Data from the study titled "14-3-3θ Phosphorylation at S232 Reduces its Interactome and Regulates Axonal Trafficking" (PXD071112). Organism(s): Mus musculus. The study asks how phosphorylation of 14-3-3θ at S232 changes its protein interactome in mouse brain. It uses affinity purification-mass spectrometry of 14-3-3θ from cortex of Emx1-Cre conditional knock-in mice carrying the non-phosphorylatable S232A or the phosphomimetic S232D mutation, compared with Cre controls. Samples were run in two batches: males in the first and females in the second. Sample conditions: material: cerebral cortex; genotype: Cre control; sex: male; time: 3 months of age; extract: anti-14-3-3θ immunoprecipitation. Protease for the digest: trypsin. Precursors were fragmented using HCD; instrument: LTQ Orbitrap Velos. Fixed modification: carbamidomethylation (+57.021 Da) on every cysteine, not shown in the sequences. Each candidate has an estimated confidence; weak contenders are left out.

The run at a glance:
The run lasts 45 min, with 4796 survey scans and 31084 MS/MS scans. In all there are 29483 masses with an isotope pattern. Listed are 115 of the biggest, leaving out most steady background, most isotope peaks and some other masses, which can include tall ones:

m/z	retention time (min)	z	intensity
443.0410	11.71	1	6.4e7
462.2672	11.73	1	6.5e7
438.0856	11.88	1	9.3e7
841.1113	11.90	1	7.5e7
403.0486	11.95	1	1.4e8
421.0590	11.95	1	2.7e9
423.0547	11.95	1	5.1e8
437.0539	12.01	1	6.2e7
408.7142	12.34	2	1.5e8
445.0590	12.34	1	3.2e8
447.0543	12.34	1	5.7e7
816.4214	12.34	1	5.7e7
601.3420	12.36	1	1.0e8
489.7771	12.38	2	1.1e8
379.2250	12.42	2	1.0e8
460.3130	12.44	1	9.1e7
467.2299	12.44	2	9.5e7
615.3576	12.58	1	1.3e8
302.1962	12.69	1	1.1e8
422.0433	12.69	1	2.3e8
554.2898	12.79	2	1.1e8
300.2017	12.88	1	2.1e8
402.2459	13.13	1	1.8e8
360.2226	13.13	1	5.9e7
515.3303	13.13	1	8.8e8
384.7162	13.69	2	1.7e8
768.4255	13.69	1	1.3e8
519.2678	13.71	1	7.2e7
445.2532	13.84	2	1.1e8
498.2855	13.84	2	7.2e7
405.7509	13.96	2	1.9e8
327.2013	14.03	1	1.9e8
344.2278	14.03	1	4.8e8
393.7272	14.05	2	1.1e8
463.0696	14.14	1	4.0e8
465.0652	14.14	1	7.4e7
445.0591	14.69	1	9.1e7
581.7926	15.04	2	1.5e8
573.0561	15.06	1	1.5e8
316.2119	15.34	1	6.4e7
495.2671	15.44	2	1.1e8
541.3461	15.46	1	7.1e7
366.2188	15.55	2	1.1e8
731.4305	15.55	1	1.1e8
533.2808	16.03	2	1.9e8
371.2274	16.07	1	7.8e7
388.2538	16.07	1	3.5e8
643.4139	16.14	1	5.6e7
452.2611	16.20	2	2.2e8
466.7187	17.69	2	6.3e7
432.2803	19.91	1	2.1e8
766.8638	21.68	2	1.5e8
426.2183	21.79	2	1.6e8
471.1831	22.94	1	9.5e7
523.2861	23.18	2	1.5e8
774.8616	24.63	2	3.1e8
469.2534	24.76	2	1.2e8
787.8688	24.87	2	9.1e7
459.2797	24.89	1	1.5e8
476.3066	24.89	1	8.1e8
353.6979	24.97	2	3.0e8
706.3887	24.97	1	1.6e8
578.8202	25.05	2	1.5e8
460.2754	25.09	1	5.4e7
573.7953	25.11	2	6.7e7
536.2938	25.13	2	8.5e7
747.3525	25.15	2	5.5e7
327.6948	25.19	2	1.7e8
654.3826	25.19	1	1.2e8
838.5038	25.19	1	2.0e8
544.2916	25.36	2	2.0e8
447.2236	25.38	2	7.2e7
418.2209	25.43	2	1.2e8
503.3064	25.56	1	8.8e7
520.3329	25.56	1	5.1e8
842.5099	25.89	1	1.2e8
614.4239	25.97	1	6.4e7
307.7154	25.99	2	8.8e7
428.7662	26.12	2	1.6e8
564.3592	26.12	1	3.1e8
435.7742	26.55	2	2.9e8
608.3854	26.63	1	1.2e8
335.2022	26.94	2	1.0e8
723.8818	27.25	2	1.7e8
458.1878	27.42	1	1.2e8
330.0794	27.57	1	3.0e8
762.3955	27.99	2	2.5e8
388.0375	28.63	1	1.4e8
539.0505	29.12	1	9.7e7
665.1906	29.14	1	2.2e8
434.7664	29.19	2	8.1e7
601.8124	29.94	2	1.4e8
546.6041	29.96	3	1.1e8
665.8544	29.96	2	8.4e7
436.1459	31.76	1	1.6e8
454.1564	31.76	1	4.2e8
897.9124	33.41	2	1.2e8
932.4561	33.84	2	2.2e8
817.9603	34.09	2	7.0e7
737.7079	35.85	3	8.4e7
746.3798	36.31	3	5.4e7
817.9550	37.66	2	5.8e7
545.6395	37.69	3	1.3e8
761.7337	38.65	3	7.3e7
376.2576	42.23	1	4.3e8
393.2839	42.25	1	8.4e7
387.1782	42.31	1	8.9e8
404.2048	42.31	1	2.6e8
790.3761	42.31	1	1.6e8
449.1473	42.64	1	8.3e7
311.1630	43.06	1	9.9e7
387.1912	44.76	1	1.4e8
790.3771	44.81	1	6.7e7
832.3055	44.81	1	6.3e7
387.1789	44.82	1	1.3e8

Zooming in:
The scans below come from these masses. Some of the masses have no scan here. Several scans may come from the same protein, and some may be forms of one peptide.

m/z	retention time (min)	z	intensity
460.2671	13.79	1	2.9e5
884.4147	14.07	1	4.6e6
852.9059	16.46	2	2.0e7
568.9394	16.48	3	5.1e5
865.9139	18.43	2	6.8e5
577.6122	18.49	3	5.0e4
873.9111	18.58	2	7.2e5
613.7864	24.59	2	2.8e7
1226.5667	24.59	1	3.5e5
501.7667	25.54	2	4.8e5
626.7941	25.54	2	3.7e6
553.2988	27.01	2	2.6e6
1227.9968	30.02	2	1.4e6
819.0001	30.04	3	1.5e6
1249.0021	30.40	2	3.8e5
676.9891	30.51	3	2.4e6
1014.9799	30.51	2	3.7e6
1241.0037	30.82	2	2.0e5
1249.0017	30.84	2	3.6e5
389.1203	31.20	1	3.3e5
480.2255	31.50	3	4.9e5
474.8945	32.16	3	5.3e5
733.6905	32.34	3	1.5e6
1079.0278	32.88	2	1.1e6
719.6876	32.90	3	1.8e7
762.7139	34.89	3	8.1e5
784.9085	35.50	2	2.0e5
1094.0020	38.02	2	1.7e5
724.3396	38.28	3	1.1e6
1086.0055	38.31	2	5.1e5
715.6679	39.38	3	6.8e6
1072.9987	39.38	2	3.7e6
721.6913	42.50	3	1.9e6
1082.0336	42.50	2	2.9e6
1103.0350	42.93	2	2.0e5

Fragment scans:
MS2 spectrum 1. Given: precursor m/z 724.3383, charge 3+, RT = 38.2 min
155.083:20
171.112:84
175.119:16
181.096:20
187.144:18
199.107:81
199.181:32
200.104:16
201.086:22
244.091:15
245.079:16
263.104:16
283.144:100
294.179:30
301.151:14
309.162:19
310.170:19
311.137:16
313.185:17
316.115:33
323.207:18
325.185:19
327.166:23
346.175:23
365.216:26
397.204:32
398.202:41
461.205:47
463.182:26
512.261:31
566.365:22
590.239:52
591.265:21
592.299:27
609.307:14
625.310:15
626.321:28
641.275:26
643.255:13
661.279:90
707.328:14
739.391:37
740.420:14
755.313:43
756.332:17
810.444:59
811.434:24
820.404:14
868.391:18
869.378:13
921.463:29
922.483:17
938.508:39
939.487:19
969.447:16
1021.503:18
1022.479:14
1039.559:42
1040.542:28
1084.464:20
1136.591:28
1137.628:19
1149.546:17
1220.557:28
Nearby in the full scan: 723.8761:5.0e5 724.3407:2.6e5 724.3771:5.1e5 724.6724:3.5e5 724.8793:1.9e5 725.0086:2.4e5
Peptide: [+26.0157]-TAFDEAIAELDTLNEDSYK - highly likely, 90%
Protein: 14-3-3 protein theta (Ywhaq, P68254)
Peak assignments: {"171.112": "a2", "181.096": "b2-H2O", "199.107": "b2", "310.170": "y2", "316.115": "internal-DEA", "346.175": "b3", "397.204": "y3", "461.205": "b4", "463.182": "internal-AFDE", "590.239": "b5", "641.275": "y5", "661.279": "b6", "755.313": "y6", "868.391": "y7", "969.447": "y8", "1022.479": "y18(2+)", "1084.464": "y9"}

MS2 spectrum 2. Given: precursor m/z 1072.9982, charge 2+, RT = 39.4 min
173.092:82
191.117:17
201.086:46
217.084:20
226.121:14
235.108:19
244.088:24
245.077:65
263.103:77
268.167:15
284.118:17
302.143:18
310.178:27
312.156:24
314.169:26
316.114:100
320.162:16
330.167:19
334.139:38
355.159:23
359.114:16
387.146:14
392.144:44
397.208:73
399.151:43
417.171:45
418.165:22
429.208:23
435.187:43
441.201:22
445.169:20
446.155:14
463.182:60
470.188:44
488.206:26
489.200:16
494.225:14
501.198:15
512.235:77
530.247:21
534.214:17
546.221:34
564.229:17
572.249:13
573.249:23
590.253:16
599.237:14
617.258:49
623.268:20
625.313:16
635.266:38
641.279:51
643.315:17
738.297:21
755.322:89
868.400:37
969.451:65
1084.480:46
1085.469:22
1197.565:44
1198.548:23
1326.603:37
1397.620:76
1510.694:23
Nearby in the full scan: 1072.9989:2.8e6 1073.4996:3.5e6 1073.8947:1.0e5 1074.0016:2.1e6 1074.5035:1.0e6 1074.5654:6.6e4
Relative to scan 1, the neutral mass is about 26.01 Da lighter. Shared peaks include scan 1's y2, y3, y5, y6, y7, y8 and y9. Moved by the same mass: that scan's b2 to 173.092, b3 to 320.162, b4 to 435.187, b5 to 564.229, b6 to 635.266.
Peptide: TAFDEAIAELDTLNEDSYK - almost certain, 99%
Protein: 14-3-3 protein theta (Ywhaq, P68254)
Peak assignments: {"173.092": "b2", "201.086": "internal-EA", "217.084": "internal-DT", "235.108": "internal-FD-CO", "245.077": "internal-DE", "263.103": "internal-FD", "310.178": "y2", "312.156": "internal-LDT-H2O", "314.169": "internal-EAI", "316.114": "internal-DEA", "320.162": "b3", "330.167": "internal-LDT", "334.139": "internal-AFD", "392.144": "internal-FDE", "397.208": "y3", "417.171": "b4-H2O", "435.187": "b4", "446.155": "internal-NEDS", "463.182": "internal-AFDE", "494.225": "y4-H2O", "512.235": "y4", "546.221": "b5-H2O", "564.229": "b5", "617.258": "b6-H2O", "623.268": "y5-H2O", "635.266": "b6", "641.279": "y5", "738.297": "y6-NH3", "755.322": "y6", "868.400": "y7", "969.451": "y8", "1084.480": "y9", "1197.565": "y10", "1326.603": "y11"}

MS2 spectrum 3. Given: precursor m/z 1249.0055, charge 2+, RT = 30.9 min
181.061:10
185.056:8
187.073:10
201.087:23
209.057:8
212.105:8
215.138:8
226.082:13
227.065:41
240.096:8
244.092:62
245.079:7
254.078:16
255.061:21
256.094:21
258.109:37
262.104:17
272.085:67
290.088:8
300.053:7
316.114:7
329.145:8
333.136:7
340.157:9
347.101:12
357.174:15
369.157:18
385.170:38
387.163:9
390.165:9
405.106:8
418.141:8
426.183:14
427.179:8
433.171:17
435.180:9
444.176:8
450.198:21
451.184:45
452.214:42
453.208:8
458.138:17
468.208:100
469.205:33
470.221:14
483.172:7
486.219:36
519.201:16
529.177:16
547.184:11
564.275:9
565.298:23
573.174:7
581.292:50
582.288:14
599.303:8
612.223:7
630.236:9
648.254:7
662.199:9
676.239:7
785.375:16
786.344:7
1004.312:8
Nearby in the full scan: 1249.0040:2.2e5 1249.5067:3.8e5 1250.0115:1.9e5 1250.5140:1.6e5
Peptide: [+42.0106]-DNLTLWTSDSAGEECDAAEGAEN - about even, 40%; alternatively other - about even, 60%
Protein: 14-3-3 protein theta (Ywhaq, P68254), if the peptide is right
Peak assignments: {"201.087": "internal-AE", "215.138": "internal-LT", "240.096": "internal-AGE-H2O", "244.092": "a2", "245.079": "y2-NH3", "254.078": "b2-H2O", "255.061": "b2-NH3", "258.109": "internal-AGE", "262.104": "y2", "272.085": "b2", "316.114": "y3-NH3", "329.145": "internal-AAEG", "333.136": "y3", "347.101": "internal-CDA", "357.174": "a3", "385.170": "b3", "390.165": "y4", "405.106": "internal-ECD", "468.208": "b4-H2O", "486.219": "b4", "519.201": "y5", "581.292": "b5-H2O", "582.288": "b5-NH3", "599.303": "b5", "785.375": "b6"}

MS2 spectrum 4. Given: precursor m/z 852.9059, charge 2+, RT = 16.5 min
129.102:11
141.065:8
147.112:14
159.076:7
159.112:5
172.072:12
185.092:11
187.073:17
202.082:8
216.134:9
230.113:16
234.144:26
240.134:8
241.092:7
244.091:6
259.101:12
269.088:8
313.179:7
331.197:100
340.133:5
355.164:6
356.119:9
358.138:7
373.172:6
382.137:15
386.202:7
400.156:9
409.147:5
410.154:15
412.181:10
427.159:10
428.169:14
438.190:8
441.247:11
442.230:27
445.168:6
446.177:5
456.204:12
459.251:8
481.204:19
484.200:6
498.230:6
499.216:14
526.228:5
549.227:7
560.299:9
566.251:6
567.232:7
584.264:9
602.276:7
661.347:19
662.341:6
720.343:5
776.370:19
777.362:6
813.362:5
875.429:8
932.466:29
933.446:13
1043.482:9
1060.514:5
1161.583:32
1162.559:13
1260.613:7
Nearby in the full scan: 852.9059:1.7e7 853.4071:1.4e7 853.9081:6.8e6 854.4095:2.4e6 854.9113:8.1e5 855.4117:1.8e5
Peptide: ADGNSVTQGVDTTQPSK - almost certain, 99%
Peak assignments: {"129.102": "y1-H2O", "147.112": "y1", "159.076": "a2", "172.072": "internal-GN", "185.092": "internal-PS", "187.073": "b2", "202.082": "internal-NS", "216.134": "y2-H2O", "230.113": "internal-TQ", "234.144": "y2", "241.092": "internal-GNS-H2O", "244.091": "b3", "259.101": "internal-GNS", "331.197": "y3", "358.138": "b4", "373.172": "internal-GVDT", "386.202": "internal-VTQG", "427.159": "b5-H2O", "441.247": "y4-H2O", "442.230": "y4-NH3", "445.168": "b5", "459.251": "y4", "526.228": "b6-H2O", "560.299": "y5", "661.347": "y6", "776.370": "y7", "932.466": "y9", "1043.482": "y10-NH3", "1060.514": "y10", "1161.583": "y11"}

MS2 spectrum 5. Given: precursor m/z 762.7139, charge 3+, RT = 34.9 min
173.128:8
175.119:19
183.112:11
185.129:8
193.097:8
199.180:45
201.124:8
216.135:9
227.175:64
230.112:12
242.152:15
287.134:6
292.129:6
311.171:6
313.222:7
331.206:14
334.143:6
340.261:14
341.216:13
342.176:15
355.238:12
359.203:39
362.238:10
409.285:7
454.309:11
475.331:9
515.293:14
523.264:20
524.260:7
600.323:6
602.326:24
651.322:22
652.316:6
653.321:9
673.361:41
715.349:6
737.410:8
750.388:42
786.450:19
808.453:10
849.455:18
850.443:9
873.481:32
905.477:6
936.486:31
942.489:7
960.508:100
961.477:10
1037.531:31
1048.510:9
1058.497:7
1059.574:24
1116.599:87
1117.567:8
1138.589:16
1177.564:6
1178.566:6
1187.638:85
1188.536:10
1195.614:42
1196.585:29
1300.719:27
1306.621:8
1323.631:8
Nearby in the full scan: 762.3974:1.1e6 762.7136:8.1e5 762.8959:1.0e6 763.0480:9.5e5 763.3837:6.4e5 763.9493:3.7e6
Peptide: KQTIEN[+0.9840]SQGAYQEAFDISKK - less likely, 35%; alternatively KQ[+0.9840]TIENSQGAYQEAFDISKK - less likely, 10%; alternatively KQTIENSQ[+0.9840]GAYQEAFDISKK - less likely, 5%; alternatively other - about even, 50%
Localization is not certain.
Protein: 14-3-3 protein theta (Ywhaq, P68254), if the peptide is right
Peak assignments, assuming the first: {"362.238": "y3", "475.331": "y4", "600.323": "b5", "715.349": "b6", "737.410": "y6", "808.453": "y7", "1048.510": "y9-NH3", "1058.497": "b10"}

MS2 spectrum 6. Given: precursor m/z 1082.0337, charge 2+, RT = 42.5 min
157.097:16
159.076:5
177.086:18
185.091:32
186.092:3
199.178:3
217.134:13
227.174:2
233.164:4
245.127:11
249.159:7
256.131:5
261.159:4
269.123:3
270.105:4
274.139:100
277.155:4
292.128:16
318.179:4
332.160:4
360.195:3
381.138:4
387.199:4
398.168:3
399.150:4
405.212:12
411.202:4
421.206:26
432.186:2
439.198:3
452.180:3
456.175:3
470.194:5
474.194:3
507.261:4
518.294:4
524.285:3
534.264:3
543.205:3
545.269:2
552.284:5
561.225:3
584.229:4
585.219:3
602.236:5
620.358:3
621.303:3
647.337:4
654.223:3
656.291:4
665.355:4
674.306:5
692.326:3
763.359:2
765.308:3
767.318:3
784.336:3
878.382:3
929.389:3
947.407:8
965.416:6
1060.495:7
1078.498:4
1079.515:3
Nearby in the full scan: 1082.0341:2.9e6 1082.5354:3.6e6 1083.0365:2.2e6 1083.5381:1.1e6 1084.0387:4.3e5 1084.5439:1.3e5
Peptide: IYQGTEADSIFSGFLIFPSA - almost certain, 99%
Protein: Complement C1q subcomponent subunit A (C1qa, P98086)
Peak assignments: {"157.097": "internal-PS-CO", "159.076": "y2-H2O", "177.086": "y2", "185.091": "internal-PS", "199.178": "internal-LI-CO", "217.134": "internal-FP-CO", "227.174": "internal-LI", "233.164": "internal-IF-CO", "245.127": "internal-FP", "249.159": "a2", "256.131": "y3-H2O", "261.159": "internal-IF", "274.139": "y3", "277.155": "b2", "292.128": "internal-YQ", "318.179": "internal-GFL", "332.160": "internal-FPS", "387.199": "b3-H2O", "405.212": "b3", "421.206": "y4", "439.198": "internal-FSGF", "545.269": "b5-H2O", "674.306": "b6-H2O", "692.326": "b6", "763.359": "b7", "878.382": "b8", "947.407": "b9-H2O", "965.416": "b9", "1060.495": "b10-H2O", "1078.498": "b10"}

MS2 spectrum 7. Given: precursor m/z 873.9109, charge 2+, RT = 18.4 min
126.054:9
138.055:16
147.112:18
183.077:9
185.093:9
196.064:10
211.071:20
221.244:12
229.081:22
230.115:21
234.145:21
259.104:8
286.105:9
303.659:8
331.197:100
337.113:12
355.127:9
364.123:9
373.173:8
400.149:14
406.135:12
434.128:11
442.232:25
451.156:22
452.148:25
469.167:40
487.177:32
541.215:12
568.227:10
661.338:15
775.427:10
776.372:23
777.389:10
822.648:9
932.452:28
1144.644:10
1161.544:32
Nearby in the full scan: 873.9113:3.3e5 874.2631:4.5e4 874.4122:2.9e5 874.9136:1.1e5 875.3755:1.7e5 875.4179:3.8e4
Compared with scan 4, the neutral mass is about 42.01 Da heavier. Shared peaks include that scan's y1, y2, y3, y7 and y9. Moved by the same mass: scan 4's b2 to 229.081, b3 to 286.105, b4 to 400.149, b5 to 487.177.
Peptide: [+42.0106]-ADGNSVTQGVDTTQPSK - highly likely, 90%
Peak assignments: {"147.112": "y1", "185.093": "internal-PS", "211.071": "b2-H2O", "229.081": "b2", "230.115": "internal-TQ", "234.145": "y2", "259.104": "internal-GNS", "286.105": "b3", "331.197": "y3", "373.173": "internal-GVDT", "400.149": "b4", "442.232": "y4-NH3", "469.167": "b5-H2O", "487.177": "b5", "568.227": "b6-H2O", "776.372": "y7", "932.452": "y9"}

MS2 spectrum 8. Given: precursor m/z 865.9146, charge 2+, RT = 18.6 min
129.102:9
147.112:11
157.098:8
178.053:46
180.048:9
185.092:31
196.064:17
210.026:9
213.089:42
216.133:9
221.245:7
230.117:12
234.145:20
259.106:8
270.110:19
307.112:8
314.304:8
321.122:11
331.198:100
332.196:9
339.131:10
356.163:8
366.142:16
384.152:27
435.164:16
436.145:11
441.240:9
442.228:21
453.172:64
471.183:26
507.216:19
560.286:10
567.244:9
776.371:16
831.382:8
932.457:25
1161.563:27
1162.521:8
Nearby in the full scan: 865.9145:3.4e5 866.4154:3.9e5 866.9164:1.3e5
Relative to scan 4, the neutral mass is about 26.02 Da heavier. Shared peaks include that scan's y1, y2, y3, y7, y9 and y11. Shifted by that mass: that scan's b2 to 213.089, b3 to 270.110, b4 to 384.152, b5 to 471.183.
Peptide: [+26.0157]-ADGNSVTQGVDTTQPSK - highly likely, 90%
Peak assignments: {"129.102": "y1-H2O", "147.112": "y1", "157.098": "internal-GV", "185.092": "a2", "213.089": "b2", "216.133": "y2-H2O", "234.145": "y2", "259.106": "internal-GNS", "270.110": "b3", "331.198": "y3", "366.142": "b4-H2O", "384.152": "b4", "441.240": "y4-H2O", "442.228": "y4-NH3", "453.172": "b5-H2O", "471.183": "b5", "776.371": "y7", "932.457": "y9", "1161.563": "y11"}

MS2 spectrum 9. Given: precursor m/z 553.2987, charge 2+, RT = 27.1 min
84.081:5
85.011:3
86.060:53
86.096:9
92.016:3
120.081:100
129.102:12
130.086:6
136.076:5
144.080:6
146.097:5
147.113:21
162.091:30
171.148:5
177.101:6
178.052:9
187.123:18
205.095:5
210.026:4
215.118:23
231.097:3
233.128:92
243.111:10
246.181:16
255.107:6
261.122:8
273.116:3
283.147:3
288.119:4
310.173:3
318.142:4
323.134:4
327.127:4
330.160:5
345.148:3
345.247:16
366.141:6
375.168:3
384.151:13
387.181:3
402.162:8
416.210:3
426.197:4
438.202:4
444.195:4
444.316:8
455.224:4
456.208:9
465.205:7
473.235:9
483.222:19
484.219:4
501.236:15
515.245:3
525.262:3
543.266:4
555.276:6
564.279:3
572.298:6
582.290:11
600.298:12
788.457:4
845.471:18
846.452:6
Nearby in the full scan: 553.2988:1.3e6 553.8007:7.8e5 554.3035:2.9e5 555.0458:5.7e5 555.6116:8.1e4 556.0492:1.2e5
Peptide: [+42.0106]-AFGGGTEVVVK - highly likely, 90%
Peak assignments: {"84.081": "imm. K-NH3", "86.060": "a1", "120.081": "imm. F", "129.102": "y1-H2O", "130.086": "y1-NH3", "147.113": "y1", "177.101": "internal-FG-CO", "205.095": "internal-FG", "231.097": "internal-TE", "233.128": "a2", "243.111": "b2-H2O", "246.181": "y2", "261.122": "b2", "273.116": "internal-GGGT", "288.119": "internal-GTE", "318.142": "b3", "345.247": "y3", "375.168": "b4", "444.316": "y4", "788.457": "y8", "845.471": "y9"}

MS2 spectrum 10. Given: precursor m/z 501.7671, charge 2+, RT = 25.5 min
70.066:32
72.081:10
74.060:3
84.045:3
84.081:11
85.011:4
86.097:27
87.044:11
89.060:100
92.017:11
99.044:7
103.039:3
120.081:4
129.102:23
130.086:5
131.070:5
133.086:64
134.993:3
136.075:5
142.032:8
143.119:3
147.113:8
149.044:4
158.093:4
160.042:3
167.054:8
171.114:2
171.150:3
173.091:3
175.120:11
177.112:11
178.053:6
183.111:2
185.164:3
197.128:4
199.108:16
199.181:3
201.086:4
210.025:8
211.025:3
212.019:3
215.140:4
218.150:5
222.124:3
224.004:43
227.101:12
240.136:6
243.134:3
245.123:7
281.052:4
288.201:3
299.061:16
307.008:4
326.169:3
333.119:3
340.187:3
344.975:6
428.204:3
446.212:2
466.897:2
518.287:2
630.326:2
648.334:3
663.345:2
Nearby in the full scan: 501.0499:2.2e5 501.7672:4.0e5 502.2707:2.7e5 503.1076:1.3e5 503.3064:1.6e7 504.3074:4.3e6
Peptide: PELACTLAK - less likely, 30%; alternatively other - more likely than not, 70%
Protein: 14-3-3 protein theta (Ywhaq, P68254), if the peptide is right
Peak assignments: {"70.066": "imm. P", "74.060": "imm. T", "84.045": "imm. E-H2O", "84.081": "imm. K-NH3", "86.097": "imm. L/I", "129.102": "y1-H2O", "130.086": "y1-NH3", "147.113": "y1", "199.108": "a2", "218.150": "y2", "227.101": "b2", "340.187": "b3", "663.345": "y6"}

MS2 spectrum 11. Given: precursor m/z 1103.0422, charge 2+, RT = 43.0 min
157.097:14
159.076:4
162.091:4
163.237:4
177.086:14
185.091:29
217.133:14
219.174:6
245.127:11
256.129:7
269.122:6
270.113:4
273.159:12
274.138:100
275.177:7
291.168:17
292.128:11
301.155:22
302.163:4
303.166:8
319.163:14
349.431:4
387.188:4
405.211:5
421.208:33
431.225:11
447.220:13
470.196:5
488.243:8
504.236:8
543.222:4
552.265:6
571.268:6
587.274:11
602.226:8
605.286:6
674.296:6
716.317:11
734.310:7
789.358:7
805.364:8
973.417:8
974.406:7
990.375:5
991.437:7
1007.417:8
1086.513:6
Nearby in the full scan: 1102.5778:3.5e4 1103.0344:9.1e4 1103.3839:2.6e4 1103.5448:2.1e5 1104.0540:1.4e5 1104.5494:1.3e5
Peptide: [+42.0106]-IYQGTEADSIFSGFLIFPSA - about even, 40%; alternatively other - about even, 60%
Protein: Complement C1q subcomponent subunit A (C1qa, P98086), if the peptide is right
Peak assignments: {"157.097": "internal-PS-CO", "159.076": "y2-H2O", "177.086": "y2", "185.091": "internal-PS", "217.133": "internal-FP-CO", "245.127": "internal-FP", "256.129": "y3-H2O", "274.138": "y3", "291.168": "a2", "292.128": "internal-YQ", "301.155": "b2-H2O", "319.163": "b2", "405.211": "internal-IFSG", "421.208": "y4", "447.220": "b3", "504.236": "b4", "587.274": "b5-H2O", "605.286": "b5", "716.317": "b6-H2O", "805.364": "b7", "1007.417": "b9"}

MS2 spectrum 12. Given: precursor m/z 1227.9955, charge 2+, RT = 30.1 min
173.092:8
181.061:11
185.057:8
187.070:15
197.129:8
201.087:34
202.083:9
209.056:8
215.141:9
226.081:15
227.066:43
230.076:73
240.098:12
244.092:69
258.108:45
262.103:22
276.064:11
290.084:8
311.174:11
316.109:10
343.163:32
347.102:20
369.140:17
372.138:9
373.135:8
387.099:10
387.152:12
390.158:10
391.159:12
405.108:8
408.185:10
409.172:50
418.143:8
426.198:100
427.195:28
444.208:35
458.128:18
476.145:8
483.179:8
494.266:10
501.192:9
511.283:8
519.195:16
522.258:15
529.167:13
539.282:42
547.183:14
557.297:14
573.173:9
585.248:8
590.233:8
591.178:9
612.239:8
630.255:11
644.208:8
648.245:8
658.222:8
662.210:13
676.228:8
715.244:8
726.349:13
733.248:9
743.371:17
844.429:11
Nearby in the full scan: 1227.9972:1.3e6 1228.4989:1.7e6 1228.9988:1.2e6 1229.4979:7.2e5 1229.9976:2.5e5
Peptide: DNLTLWTSDSAGEECDAAEGAEN - highly likely, 90%
Protein: 14-3-3 protein theta (Ywhaq, P68254)
Peak assignments: {"173.092": "internal-AE-CO", "187.070": "internal-GE", "197.129": "internal-LT-H2O", "201.087": "internal-AE", "202.083": "a2", "215.141": "internal-LT", "230.076": "b2", "240.098": "internal-AGE-H2O", "244.092": "y2-H2O", "258.108": "internal-AGE", "262.103": "y2", "276.064": "internal-CD", "316.109": "y3-NH3", "343.163": "b3", "347.102": "internal-CDA", "373.135": "y4-NH3", "387.099": "internal-ECD-H2O", "387.152": "internal-AGEE", "390.158": "y4", "405.108": "internal-ECD", "426.198": "b4-H2O", "444.208": "b4", "476.145": "internal-GEEC", "501.192": "y5-H2O", "519.195": "y5", "539.282": "b5-H2O", "557.297": "b5", "590.233": "y6", "726.349": "b6-NH3", "743.371": "b6", "844.429": "b7"}

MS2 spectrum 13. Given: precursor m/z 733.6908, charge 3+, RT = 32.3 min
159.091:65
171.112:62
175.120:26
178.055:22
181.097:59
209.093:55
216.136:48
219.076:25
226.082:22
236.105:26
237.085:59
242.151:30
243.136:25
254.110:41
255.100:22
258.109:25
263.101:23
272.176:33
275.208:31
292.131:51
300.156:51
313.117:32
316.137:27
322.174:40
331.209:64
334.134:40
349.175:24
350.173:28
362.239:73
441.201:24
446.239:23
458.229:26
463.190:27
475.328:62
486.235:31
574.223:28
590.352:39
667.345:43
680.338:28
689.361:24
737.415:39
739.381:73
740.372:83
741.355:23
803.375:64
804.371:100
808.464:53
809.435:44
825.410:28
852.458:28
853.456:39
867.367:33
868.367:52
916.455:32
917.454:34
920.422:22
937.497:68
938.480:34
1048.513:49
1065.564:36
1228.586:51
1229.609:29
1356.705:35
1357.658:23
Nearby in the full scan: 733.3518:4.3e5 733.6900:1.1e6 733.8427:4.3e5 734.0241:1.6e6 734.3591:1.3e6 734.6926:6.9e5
Peptide: [+42.0106]-QTIENSQGAYQEAFDISKK - highly likely, 85%; alternatively other - less likely, 15%
Protein: 14-3-3 protein theta (Ywhaq, P68254)
Peak assignments: {"254.110": "b2-H2O", "255.100": "b2-NH3", "275.208": "y2", "292.131": "internal-GAY", "362.239": "y3", "458.229": "internal-TIEN", "475.328": "y4", "590.352": "y5", "737.415": "y6", "808.464": "y7", "937.497": "y8", "1048.513": "y9-NH3", "1065.564": "y9", "1356.705": "y12"}

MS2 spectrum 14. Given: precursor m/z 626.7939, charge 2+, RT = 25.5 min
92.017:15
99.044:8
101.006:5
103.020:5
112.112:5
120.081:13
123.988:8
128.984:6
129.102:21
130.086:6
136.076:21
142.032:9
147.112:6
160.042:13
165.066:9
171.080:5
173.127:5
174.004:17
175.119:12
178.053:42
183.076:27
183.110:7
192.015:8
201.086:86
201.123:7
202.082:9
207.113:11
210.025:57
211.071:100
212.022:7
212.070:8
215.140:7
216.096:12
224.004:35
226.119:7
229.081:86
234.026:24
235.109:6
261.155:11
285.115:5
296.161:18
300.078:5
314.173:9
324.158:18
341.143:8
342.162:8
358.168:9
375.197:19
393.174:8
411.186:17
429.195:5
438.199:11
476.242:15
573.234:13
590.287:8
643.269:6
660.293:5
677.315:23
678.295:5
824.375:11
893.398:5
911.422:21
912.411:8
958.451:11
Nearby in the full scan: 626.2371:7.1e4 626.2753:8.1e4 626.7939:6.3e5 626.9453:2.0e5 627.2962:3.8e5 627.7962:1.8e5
Peptide: [+26.0157]-DSLSFSNTNNK - highly likely, 85%; alternatively other - less likely, 15%
Protein: Complement C1q subcomponent subunit A (C1qa, P98086)
Peak assignments: {"120.081": "imm. F", "129.102": "y1-H2O", "130.086": "y1-NH3", "147.112": "y1", "173.127": "internal-SL-CO", "183.110": "internal-SL-H2O", "201.086": "a2", "201.123": "internal-SL", "202.082": "internal-SN", "211.071": "b2-H2O", "216.096": "internal-NT", "229.081": "b2", "261.155": "y2", "314.173": "a3", "324.158": "b3-H2O", "342.162": "b3", "358.168": "y3-NH3", "375.197": "y3", "411.186": "b4-H2O", "429.195": "b4", "476.242": "y4", "590.287": "y5", "660.293": "y6-NH3", "677.315": "y6", "824.375": "y7", "893.398": "y8-H2O", "911.422": "y8"}

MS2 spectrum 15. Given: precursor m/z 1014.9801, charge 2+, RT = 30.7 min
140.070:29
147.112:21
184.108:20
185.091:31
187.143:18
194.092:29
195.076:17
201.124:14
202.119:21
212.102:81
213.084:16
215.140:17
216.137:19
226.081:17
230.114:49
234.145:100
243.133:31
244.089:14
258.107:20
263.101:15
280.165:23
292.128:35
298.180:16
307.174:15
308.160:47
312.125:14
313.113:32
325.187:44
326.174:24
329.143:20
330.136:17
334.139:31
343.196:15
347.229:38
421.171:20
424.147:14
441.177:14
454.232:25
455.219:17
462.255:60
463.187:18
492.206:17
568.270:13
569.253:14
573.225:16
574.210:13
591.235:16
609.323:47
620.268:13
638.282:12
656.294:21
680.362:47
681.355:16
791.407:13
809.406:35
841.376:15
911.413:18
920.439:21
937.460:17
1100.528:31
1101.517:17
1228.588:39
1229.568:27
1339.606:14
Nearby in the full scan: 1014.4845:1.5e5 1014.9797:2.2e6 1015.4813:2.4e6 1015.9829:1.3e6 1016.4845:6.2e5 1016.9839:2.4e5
Peptide: QTIENSQGAYQEAFDISK - almost certain, 99%
Protein: 14-3-3 protein theta (Ywhaq, P68254)
Peak assignments: {"147.112": "y1", "187.143": "internal-TI-CO", "201.124": "internal-IS", "202.119": "a2", "212.102": "b2-H2O", "213.084": "b2-NH3", "215.140": "internal-TI", "216.137": "y2-H2O", "230.114": "b2", "234.145": "y2", "243.133": "internal-IE", "258.107": "internal-QE", "263.101": "internal-FD", "292.128": "internal-YQ", "325.187": "b3-H2O", "326.174": "b3-NH3", "329.143": "internal-QEA", "334.139": "internal-AFD", "343.196": "b3", "347.229": "y3", "421.171": "internal-YQE", "454.232": "b4-H2O", "455.219": "b4-NH3", "462.255": "y4", "492.206": "internal-AYQE", "568.270": "b5-H2O", "569.253": "b5-NH3", "609.323": "y5", "656.294": "b6-NH3", "680.362": "y6", "809.406": "y7", "841.376": "b8-NH3", "911.413": "b9-H2O", "920.439": "y8-NH3", "937.460": "y8", "1100.528": "y9", "1228.588": "y11", "1339.606": "y12-NH3"}

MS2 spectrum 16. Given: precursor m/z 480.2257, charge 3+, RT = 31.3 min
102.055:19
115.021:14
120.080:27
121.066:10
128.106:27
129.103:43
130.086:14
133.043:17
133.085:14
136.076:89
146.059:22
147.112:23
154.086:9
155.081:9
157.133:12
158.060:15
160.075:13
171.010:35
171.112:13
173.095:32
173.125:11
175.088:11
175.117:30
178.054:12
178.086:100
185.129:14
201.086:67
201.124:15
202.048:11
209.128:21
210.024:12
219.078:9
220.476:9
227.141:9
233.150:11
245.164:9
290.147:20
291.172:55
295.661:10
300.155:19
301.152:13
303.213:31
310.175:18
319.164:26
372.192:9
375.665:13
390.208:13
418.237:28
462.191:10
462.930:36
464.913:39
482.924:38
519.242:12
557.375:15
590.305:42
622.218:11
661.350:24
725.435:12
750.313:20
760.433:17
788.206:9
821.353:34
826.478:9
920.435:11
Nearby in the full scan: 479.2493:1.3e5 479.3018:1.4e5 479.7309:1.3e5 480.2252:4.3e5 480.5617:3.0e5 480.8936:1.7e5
Peptide: [+42.0106]-YLAEVACGDDRK - more likely than not, 80%; alternatively other - less likely, 20%
Protein: 14-3-3 protein theta (Ywhaq, P68254), if the peptide is right
Peak assignments: {"102.055": "imm. E", "129.103": "y1-H2O", "130.086": "y1-NH3", "133.043": "imm. C(cam)", "136.076": "imm. Y", "147.112": "y1", "178.086": "a1", "291.172": "a2", "300.155": "internal-AEV", "301.152": "b2-H2O", "303.213": "y2", "319.164": "b2", "372.192": "b3-H2O", "375.665": "y6(2+)", "390.208": "b3", "418.237": "y3", "519.242": "b4", "750.313": "y6", "821.353": "y7", "920.435": "y8"}

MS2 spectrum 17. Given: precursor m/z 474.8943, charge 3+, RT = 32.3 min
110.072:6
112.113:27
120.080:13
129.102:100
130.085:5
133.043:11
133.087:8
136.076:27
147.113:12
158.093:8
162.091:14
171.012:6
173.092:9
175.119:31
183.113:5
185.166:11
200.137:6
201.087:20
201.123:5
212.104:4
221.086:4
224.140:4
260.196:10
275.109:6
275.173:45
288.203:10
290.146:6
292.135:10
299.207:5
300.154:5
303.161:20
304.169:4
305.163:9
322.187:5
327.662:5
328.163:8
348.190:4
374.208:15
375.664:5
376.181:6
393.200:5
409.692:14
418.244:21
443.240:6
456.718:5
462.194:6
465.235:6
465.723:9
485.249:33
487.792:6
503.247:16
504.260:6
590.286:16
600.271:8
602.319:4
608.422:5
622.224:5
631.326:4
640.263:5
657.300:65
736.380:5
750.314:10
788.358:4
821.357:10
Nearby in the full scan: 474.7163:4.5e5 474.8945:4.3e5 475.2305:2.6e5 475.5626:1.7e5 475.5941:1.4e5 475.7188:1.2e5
Peptide: [+26.0157]-YLAEVACGDDRK - highly likely, 90%
Protein: 14-3-3 protein theta (Ywhaq, P68254)
Peak assignments: {"129.102": "y1-H2O", "130.085": "y1-NH3", "133.043": "imm. C(cam)", "136.076": "imm. Y", "147.113": "y1", "162.091": "a1", "275.173": "a2", "300.154": "internal-AEV", "374.208": "b3", "375.664": "y6(2+)", "418.244": "y3", "503.247": "b4", "590.286": "y5", "602.319": "b5", "750.314": "y6", "821.357": "y7"}

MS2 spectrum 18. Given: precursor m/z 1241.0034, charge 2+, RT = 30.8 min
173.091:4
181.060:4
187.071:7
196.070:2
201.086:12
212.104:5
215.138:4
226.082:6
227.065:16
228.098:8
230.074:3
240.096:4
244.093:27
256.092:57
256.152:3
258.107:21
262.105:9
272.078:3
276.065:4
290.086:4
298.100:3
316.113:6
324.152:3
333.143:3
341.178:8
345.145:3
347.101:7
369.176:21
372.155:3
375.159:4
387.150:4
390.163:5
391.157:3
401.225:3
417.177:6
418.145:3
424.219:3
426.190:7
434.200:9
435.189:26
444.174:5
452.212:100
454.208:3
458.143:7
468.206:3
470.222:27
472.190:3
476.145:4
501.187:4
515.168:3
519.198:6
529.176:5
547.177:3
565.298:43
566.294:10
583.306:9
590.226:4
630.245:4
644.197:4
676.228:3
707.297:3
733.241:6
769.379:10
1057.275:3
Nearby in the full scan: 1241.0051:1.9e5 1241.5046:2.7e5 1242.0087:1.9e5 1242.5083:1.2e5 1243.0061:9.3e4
Peptide: [+26.0157]-DNLTLWTSDSAGEECDAAEGAEN - about even, 40%; alternatively other - about even, 60%
Protein: 14-3-3 protein theta (Ywhaq, P68254), if the peptide is right
Peak assignments: {"173.091": "internal-AE-CO", "187.071": "internal-GE", "201.086": "internal-AE", "215.138": "internal-LT", "228.098": "a2", "240.096": "internal-AGE-H2O", "244.093": "y2-H2O", "256.092": "b2", "258.107": "internal-AGE", "262.105": "y2", "276.065": "internal-CD", "316.113": "y3-NH3", "333.143": "y3", "341.178": "a3", "347.101": "internal-CDA", "369.176": "b3", "372.155": "y4-H2O", "387.150": "internal-AGEE", "390.163": "y4", "452.212": "b4-H2O", "470.222": "b4", "476.145": "internal-GEEC", "501.187": "y5-H2O", "519.198": "y5", "565.298": "b5-H2O", "583.306": "b5", "769.379": "b6"}

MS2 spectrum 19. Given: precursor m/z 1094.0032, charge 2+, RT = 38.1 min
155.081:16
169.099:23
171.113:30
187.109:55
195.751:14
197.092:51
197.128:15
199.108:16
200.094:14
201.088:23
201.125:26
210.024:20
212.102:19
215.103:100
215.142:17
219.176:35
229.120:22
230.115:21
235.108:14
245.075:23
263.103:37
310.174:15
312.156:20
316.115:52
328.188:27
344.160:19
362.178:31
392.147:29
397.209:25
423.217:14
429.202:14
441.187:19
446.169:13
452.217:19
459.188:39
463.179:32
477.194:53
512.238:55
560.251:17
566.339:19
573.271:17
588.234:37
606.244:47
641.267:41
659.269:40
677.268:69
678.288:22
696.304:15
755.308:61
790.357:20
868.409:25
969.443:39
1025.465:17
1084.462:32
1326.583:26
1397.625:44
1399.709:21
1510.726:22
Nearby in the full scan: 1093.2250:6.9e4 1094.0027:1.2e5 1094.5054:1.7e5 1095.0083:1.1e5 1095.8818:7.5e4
Relative to scan 2, the neutral mass is about 42.01 Da heavier. Recurring here: scan 2's y3, y4, y5, y6, y7, y8, y9 and y11. Moved by the same mass: scan 2's b2 to 215.103, b4 to 477.194, b5 to 606.244, b6 to 677.268.
Peptide: [+42.0106]-TAFDEAIAELDTLNEDSYK - highly likely, 90%
Protein: 14-3-3 protein theta (Ywhaq, P68254)
Peak assignments: {"187.109": "a2", "197.092": "b2-H2O", "201.088": "internal-EA", "215.103": "b2", "235.108": "internal-FD-CO", "245.075": "internal-DE", "263.103": "internal-FD", "310.174": "y2", "344.160": "b3-H2O", "397.209": "y3", "459.188": "b4-H2O", "463.179": "internal-AFDE", "477.194": "b4", "512.238": "y4", "588.234": "b5-H2O", "606.244": "b5", "641.267": "y5", "659.269": "b6-H2O", "677.268": "b6", "755.308": "y6", "790.357": "b7", "868.409": "y7", "969.443": "y8", "1084.462": "y9", "1326.583": "y11", "1397.625": "y12", "1510.726": "y13"}

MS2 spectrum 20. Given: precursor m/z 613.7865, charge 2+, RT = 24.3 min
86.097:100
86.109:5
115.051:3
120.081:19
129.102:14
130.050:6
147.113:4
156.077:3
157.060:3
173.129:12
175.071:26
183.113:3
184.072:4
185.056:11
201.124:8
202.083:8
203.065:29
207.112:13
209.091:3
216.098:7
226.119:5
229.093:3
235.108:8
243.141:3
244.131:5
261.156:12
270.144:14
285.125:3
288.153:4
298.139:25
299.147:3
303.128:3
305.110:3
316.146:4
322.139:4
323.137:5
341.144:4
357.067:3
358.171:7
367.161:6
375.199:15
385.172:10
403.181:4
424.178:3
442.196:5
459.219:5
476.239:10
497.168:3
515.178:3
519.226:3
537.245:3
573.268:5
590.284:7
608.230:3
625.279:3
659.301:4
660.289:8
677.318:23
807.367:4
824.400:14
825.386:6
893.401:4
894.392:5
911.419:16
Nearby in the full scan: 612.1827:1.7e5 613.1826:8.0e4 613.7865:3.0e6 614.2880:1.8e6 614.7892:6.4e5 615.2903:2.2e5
Against scan 14, this peptide measures about 26.01 Da lighter. Shared peaks include that scan's y1, y2, y3, y4, y5, y6 and y8. Shifted by that mass: that scan's b2 to 203.065, b3 to 316.146, b4 to 403.181.
Peptide: DSLSFSNTNNK - almost certain, 99%
Protein: Complement C1q subcomponent subunit A (C1qa, P98086)
Peak assignments: {"86.097": "imm. L/I", "120.081": "imm. F", "129.102": "y1-H2O", "147.113": "y1", "173.129": "internal-SL-CO", "175.071": "a2", "183.113": "internal-SL-H2O", "184.072": "internal-SN-H2O", "185.056": "b2-H2O", "201.124": "internal-SL", "202.083": "internal-SN", "203.065": "b2", "207.112": "internal-SF-CO", "216.098": "internal-NT", "229.093": "internal-NN", "235.108": "internal-SF", "244.131": "y2-NH3", "261.156": "y2", "288.153": "a3", "298.139": "b3-H2O", "303.128": "internal-SNT", "316.146": "b3", "322.139": "internal-SFS", "358.171": "y3-NH3", "375.199": "y3", "385.172": "b4-H2O", "403.181": "b4", "459.219": "y4-NH3", "476.239": "y4", "573.268": "y5-NH3", "590.284": "y5", "659.301": "y6-H2O", "660.289": "y6-NH3", "677.318": "y6", "807.367": "y7-NH3", "824.400": "y7", "893.401": "y8-H2O", "894.392": "y8-NH3", "911.419": "y8"}

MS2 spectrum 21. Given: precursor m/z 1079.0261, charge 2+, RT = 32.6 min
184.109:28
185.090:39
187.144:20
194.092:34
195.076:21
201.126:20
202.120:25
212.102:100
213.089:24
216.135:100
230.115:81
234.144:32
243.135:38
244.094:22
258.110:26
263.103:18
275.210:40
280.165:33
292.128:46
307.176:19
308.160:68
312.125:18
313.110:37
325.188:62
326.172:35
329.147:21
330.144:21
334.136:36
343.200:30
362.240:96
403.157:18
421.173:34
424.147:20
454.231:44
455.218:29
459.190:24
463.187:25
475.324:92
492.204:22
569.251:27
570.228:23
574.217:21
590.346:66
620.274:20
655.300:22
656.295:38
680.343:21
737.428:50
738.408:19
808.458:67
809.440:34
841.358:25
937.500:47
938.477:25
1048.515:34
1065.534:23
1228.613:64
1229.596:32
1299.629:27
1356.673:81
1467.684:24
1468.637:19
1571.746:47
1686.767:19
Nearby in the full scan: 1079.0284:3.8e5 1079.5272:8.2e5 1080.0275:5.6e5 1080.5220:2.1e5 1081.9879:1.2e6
Compared with scan 13, this peptide measures about 42.01 Da lighter. The peaks in common include scan 13's y2, y3, y4, y5, y6, y7 and y8.
Peptide: QTIENSQGAYQEAFDISKK - almost certain, 99%
Protein: 14-3-3 protein theta (Ywhaq, P68254)
Peak assignments: {"201.126": "internal-IS", "202.120": "a2", "212.102": "b2-H2O", "213.089": "b2-NH3", "216.135": "internal-SK", "230.115": "b2", "243.135": "internal-IE", "244.094": "internal-EN", "258.110": "internal-QE", "263.103": "internal-FD", "275.210": "y2", "292.128": "internal-YQ", "325.188": "b3-H2O", "326.172": "b3-NH3", "329.147": "internal-QEA", "343.200": "b3", "362.240": "y3", "421.173": "internal-YQE", "454.231": "b4-H2O", "455.218": "b4-NH3", "463.187": "internal-EAFD", "475.324": "y4", "569.251": "b5-NH3", "590.346": "y5", "655.300": "b6-H2O", "656.295": "b6-NH3", "737.428": "y6", "808.458": "y7", "841.358": "b8-NH3", "937.500": "y8", "1048.515": "y9-NH3", "1228.613": "y10", "1356.673": "y12", "1467.684": "y13-NH3", "1571.746": "y14"}

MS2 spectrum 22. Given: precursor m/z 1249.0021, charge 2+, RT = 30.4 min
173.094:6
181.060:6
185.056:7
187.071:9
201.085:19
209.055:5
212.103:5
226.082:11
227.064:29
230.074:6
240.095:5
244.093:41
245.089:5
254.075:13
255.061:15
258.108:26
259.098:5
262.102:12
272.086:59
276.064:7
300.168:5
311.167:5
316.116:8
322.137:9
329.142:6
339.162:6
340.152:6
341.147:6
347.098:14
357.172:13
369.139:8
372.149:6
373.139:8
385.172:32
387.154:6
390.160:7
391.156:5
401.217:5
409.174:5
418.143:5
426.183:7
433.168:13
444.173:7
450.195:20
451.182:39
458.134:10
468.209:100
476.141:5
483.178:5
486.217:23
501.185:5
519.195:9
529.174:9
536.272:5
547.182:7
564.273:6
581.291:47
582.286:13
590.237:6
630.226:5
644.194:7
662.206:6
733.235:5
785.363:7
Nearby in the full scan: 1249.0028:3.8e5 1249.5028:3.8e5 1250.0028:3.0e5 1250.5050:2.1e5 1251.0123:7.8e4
Peptide: [+42.0106]-DNLTLWTSDSAGEECDAAEGAEN - about even, 40%; alternatively other - about even, 60%
Protein: 14-3-3 protein theta (Ywhaq, P68254), if the peptide is right
Peak assignments: {"187.071": "internal-GE", "201.085": "internal-AE", "240.095": "internal-AGE-H2O", "244.093": "a2", "254.075": "b2-H2O", "255.061": "b2-NH3", "258.108": "internal-AGE", "262.102": "y2", "272.086": "b2", "276.064": "internal-CD", "300.168": "internal-LW", "329.142": "internal-AAEG", "347.098": "internal-CDA", "357.172": "a3", "372.149": "y4-H2O", "385.172": "b3", "390.160": "y4", "401.217": "internal-TLW", "468.209": "b4-H2O", "476.141": "internal-GEEC", "486.217": "b4", "581.291": "b5-H2O", "590.237": "y6"}

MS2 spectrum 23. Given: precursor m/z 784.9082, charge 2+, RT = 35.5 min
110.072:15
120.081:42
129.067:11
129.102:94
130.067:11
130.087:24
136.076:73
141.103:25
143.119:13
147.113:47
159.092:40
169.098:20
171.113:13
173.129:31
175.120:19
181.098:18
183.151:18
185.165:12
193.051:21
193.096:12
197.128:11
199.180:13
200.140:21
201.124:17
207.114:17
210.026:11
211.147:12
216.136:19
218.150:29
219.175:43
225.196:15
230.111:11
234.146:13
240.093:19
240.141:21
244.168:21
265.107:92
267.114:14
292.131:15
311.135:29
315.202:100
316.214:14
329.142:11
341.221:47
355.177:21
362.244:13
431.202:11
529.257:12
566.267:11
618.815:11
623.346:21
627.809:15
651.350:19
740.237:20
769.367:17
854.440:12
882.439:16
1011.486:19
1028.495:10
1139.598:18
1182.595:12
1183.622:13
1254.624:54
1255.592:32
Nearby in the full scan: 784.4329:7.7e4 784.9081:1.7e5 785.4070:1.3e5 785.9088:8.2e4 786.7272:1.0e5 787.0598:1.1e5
Peptide: [+26.0157]-RGDEVWIEKDPAK - about even, 55%; alternatively other - about even, 45%
Protein: Complement C1q subcomponent subunit A (C1qa, P98086), if the peptide is right
Peak assignments: {"129.102": "y1-H2O", "130.087": "y1-NH3", "147.113": "y1", "159.092": "imm. W", "200.140": "y2-H2O", "201.124": "y2-NH3", "218.150": "y2", "240.141": "b2", "315.202": "y3", "355.177": "b3", "566.267": "b5-NH3", "618.815": "b10-H2O(2+)", "627.809": "b10(2+)", "769.367": "b6", "882.439": "b7", "1011.486": "b8", "1139.598": "b9", "1254.624": "b10"}

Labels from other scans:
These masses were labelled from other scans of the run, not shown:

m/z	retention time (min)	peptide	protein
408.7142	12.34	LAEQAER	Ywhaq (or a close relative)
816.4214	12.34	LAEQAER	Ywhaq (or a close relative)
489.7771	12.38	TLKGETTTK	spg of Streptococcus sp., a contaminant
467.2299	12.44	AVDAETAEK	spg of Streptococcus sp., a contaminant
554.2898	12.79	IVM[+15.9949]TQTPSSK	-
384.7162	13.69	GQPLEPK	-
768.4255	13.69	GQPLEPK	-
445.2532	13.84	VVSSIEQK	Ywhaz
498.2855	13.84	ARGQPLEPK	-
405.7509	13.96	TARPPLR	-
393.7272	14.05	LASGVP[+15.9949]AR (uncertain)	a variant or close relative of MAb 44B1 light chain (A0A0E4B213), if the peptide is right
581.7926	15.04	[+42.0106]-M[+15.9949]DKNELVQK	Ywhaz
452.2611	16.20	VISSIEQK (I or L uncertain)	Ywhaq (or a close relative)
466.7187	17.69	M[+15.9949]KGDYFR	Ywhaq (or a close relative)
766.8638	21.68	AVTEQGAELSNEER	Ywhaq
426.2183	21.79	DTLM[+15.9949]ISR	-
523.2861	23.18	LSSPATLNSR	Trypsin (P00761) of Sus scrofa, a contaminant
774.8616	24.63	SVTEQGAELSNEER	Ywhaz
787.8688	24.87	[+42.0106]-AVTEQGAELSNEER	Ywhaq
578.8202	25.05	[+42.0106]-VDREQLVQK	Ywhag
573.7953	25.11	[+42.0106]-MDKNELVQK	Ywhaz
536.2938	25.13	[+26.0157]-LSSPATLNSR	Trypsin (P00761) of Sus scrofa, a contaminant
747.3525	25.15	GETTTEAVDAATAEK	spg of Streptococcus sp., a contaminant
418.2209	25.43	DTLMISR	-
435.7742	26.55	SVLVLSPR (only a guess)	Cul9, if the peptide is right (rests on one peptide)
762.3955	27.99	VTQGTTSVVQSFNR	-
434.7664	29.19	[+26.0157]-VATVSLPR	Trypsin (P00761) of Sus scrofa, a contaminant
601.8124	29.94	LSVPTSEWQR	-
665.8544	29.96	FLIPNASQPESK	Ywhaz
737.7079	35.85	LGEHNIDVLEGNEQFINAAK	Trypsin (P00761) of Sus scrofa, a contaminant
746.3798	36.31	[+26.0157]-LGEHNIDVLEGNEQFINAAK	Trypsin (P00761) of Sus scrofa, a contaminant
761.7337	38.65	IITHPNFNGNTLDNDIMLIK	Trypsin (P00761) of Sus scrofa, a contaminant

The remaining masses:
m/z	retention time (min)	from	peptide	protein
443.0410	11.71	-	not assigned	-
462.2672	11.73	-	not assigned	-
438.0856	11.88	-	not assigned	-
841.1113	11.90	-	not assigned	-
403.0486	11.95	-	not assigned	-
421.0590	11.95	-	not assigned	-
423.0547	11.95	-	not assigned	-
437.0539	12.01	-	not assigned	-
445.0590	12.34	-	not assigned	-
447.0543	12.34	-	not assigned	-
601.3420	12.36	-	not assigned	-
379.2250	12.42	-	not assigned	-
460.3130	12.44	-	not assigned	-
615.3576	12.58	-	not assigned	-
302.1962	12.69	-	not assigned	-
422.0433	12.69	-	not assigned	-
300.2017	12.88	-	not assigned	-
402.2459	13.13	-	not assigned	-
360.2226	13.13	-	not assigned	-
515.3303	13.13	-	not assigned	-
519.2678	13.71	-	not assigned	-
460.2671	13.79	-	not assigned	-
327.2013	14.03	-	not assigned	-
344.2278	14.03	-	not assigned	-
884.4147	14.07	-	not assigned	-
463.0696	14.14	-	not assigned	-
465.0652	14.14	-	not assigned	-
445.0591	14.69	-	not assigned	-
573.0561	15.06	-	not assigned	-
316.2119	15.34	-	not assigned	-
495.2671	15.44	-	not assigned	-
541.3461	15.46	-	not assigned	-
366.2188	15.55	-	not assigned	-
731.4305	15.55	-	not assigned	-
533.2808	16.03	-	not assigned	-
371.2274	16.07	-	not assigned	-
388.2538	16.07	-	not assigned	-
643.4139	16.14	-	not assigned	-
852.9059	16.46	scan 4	ADGNSVTQGVDTTQPSK	-
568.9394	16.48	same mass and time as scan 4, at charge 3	ADGNSVTQGVDTTQPSK	-
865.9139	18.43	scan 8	[+26.0157]-ADGNSVTQGVDTTQPSK	-
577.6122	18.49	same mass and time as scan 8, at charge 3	[+26.0157]-ADGNSVTQGVDTTQPSK	-
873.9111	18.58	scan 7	[+42.0106]-ADGNSVTQGVDTTQPSK	-
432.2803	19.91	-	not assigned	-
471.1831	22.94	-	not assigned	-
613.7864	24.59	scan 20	DSLSFSNTNNK	C1qa
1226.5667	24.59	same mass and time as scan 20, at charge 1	DSLSFSNTNNK	C1qa
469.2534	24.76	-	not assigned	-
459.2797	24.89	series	likely an ethoxylated polymer, one of a series 44.026 Da apart in neutral mass	-
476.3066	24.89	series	likely an ethoxylated polymer, one of a series 44.026 Da apart in neutral mass	-
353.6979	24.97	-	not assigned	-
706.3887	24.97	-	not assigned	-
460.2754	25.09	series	likely an ethoxylated polymer, one of a series 44.026 Da apart in neutral mass	-
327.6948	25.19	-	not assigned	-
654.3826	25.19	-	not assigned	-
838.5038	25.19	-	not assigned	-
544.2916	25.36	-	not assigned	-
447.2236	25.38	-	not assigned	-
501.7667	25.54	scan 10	PELACTLAK (only a guess)	Ywhaq, if the peptide is right
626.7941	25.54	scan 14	[+26.0157]-DSLSFSNTNNK	C1qa
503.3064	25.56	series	likely an ethoxylated polymer, one of a series 44.026 Da apart in neutral mass	-
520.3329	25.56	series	likely an ethoxylated polymer, one of a series 44.026 Da apart in neutral mass	-
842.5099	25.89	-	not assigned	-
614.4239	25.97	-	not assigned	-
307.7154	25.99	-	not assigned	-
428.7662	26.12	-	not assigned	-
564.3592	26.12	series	likely an ethoxylated polymer, one of a series 44.026 Da apart in neutral mass	-
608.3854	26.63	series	likely an ethoxylated polymer, one of a series 44.026 Da apart in neutral mass	-
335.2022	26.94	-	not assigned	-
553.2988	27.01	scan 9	[+42.0106]-AFGGGTEVVVK	-
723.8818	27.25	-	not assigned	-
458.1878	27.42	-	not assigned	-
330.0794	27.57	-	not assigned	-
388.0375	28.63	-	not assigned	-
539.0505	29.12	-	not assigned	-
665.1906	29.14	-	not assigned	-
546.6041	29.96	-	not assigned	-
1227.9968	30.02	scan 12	DNLTLWTSDSAGEECDAAEGAEN	Ywhaq
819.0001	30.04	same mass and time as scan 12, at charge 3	DNLTLWTSDSAGEECDAAEGAEN	Ywhaq
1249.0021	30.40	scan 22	[+42.0106]-DNLTLWTSDSAGEECDAAEGAEN (only a guess)	Ywhaq, if the peptide is right
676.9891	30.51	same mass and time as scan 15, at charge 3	QTIENSQGAYQEAFDISK	Ywhaq
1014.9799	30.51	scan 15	QTIENSQGAYQEAFDISK	Ywhaq
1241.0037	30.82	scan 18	[+26.0157]-DNLTLWTSDSAGEECDAAEGAEN (only a guess)	Ywhaq, if the peptide is right
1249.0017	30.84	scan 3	[+42.0106]-DNLTLWTSDSAGEECDAAEGAEN (only a guess)	Ywhaq, if the peptide is right
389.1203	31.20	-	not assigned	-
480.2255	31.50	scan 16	[+42.0106]-YLAEVACGDDRK (uncertain)	Ywhaq, if the peptide is right
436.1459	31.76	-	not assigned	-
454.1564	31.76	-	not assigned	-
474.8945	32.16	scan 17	[+26.0157]-YLAEVACGDDRK	Ywhaq
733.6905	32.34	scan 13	[+42.0106]-QTIENSQGAYQEAFDISKK	Ywhaq
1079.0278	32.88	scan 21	QTIENSQGAYQEAFDISKK	Ywhaq
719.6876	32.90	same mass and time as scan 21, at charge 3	QTIENSQGAYQEAFDISKK	Ywhaq
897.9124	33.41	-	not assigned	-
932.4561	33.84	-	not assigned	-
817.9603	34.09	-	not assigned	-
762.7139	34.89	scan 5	KQTIEN[+0.9840]SQGAYQEAFDISKK (only a guess)	Ywhaq, if the peptide is right
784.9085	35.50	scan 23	[+26.0157]-RGDEVWIEKDPAK (uncertain)	C1qa, if the peptide is right
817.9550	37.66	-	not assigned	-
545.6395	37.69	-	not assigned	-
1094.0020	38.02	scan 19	[+42.0106]-TAFDEAIAELDTLNEDSYK	Ywhaq
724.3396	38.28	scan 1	[+26.0157]-TAFDEAIAELDTLNEDSYK	Ywhaq
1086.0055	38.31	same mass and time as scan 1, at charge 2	[+26.0157]-TAFDEAIAELDTLNEDSYK	Ywhaq
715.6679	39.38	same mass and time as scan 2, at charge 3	TAFDEAIAELDTLNEDSYK	Ywhaq
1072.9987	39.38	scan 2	TAFDEAIAELDTLNEDSYK	Ywhaq
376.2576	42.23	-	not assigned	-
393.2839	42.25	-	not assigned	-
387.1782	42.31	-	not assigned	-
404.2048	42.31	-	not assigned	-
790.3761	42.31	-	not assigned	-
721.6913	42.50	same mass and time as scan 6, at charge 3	IYQGTEADSIFSGFLIFPSA	C1qa
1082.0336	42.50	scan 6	IYQGTEADSIFSGFLIFPSA	C1qa
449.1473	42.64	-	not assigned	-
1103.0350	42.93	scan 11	[+42.0106]-IYQGTEADSIFSGFLIFPSA (only a guess)	C1qa, if the peptide is right
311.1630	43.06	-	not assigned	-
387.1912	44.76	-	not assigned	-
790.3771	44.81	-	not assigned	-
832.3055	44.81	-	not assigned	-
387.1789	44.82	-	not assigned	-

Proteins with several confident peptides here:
- Scans 1, 2, 12, 13, 15, 17, 19 and 21: 5 peptides of 14-3-3 protein theta (Ywhaq, P68254). These scans cover residues 128-158, 194-212 and 223-245 of its 245 residues. Scans 3, 5, 10, 16, 18 and 22 may belong here too.
- Scans 6, 14 and 20: 2 peptides of Complement C1q subcomponent subunit A (C1qa, P98086). These scans cover residues 185-195 and 226-245 of its 245 residues. Scans 11 and 23 may belong here too.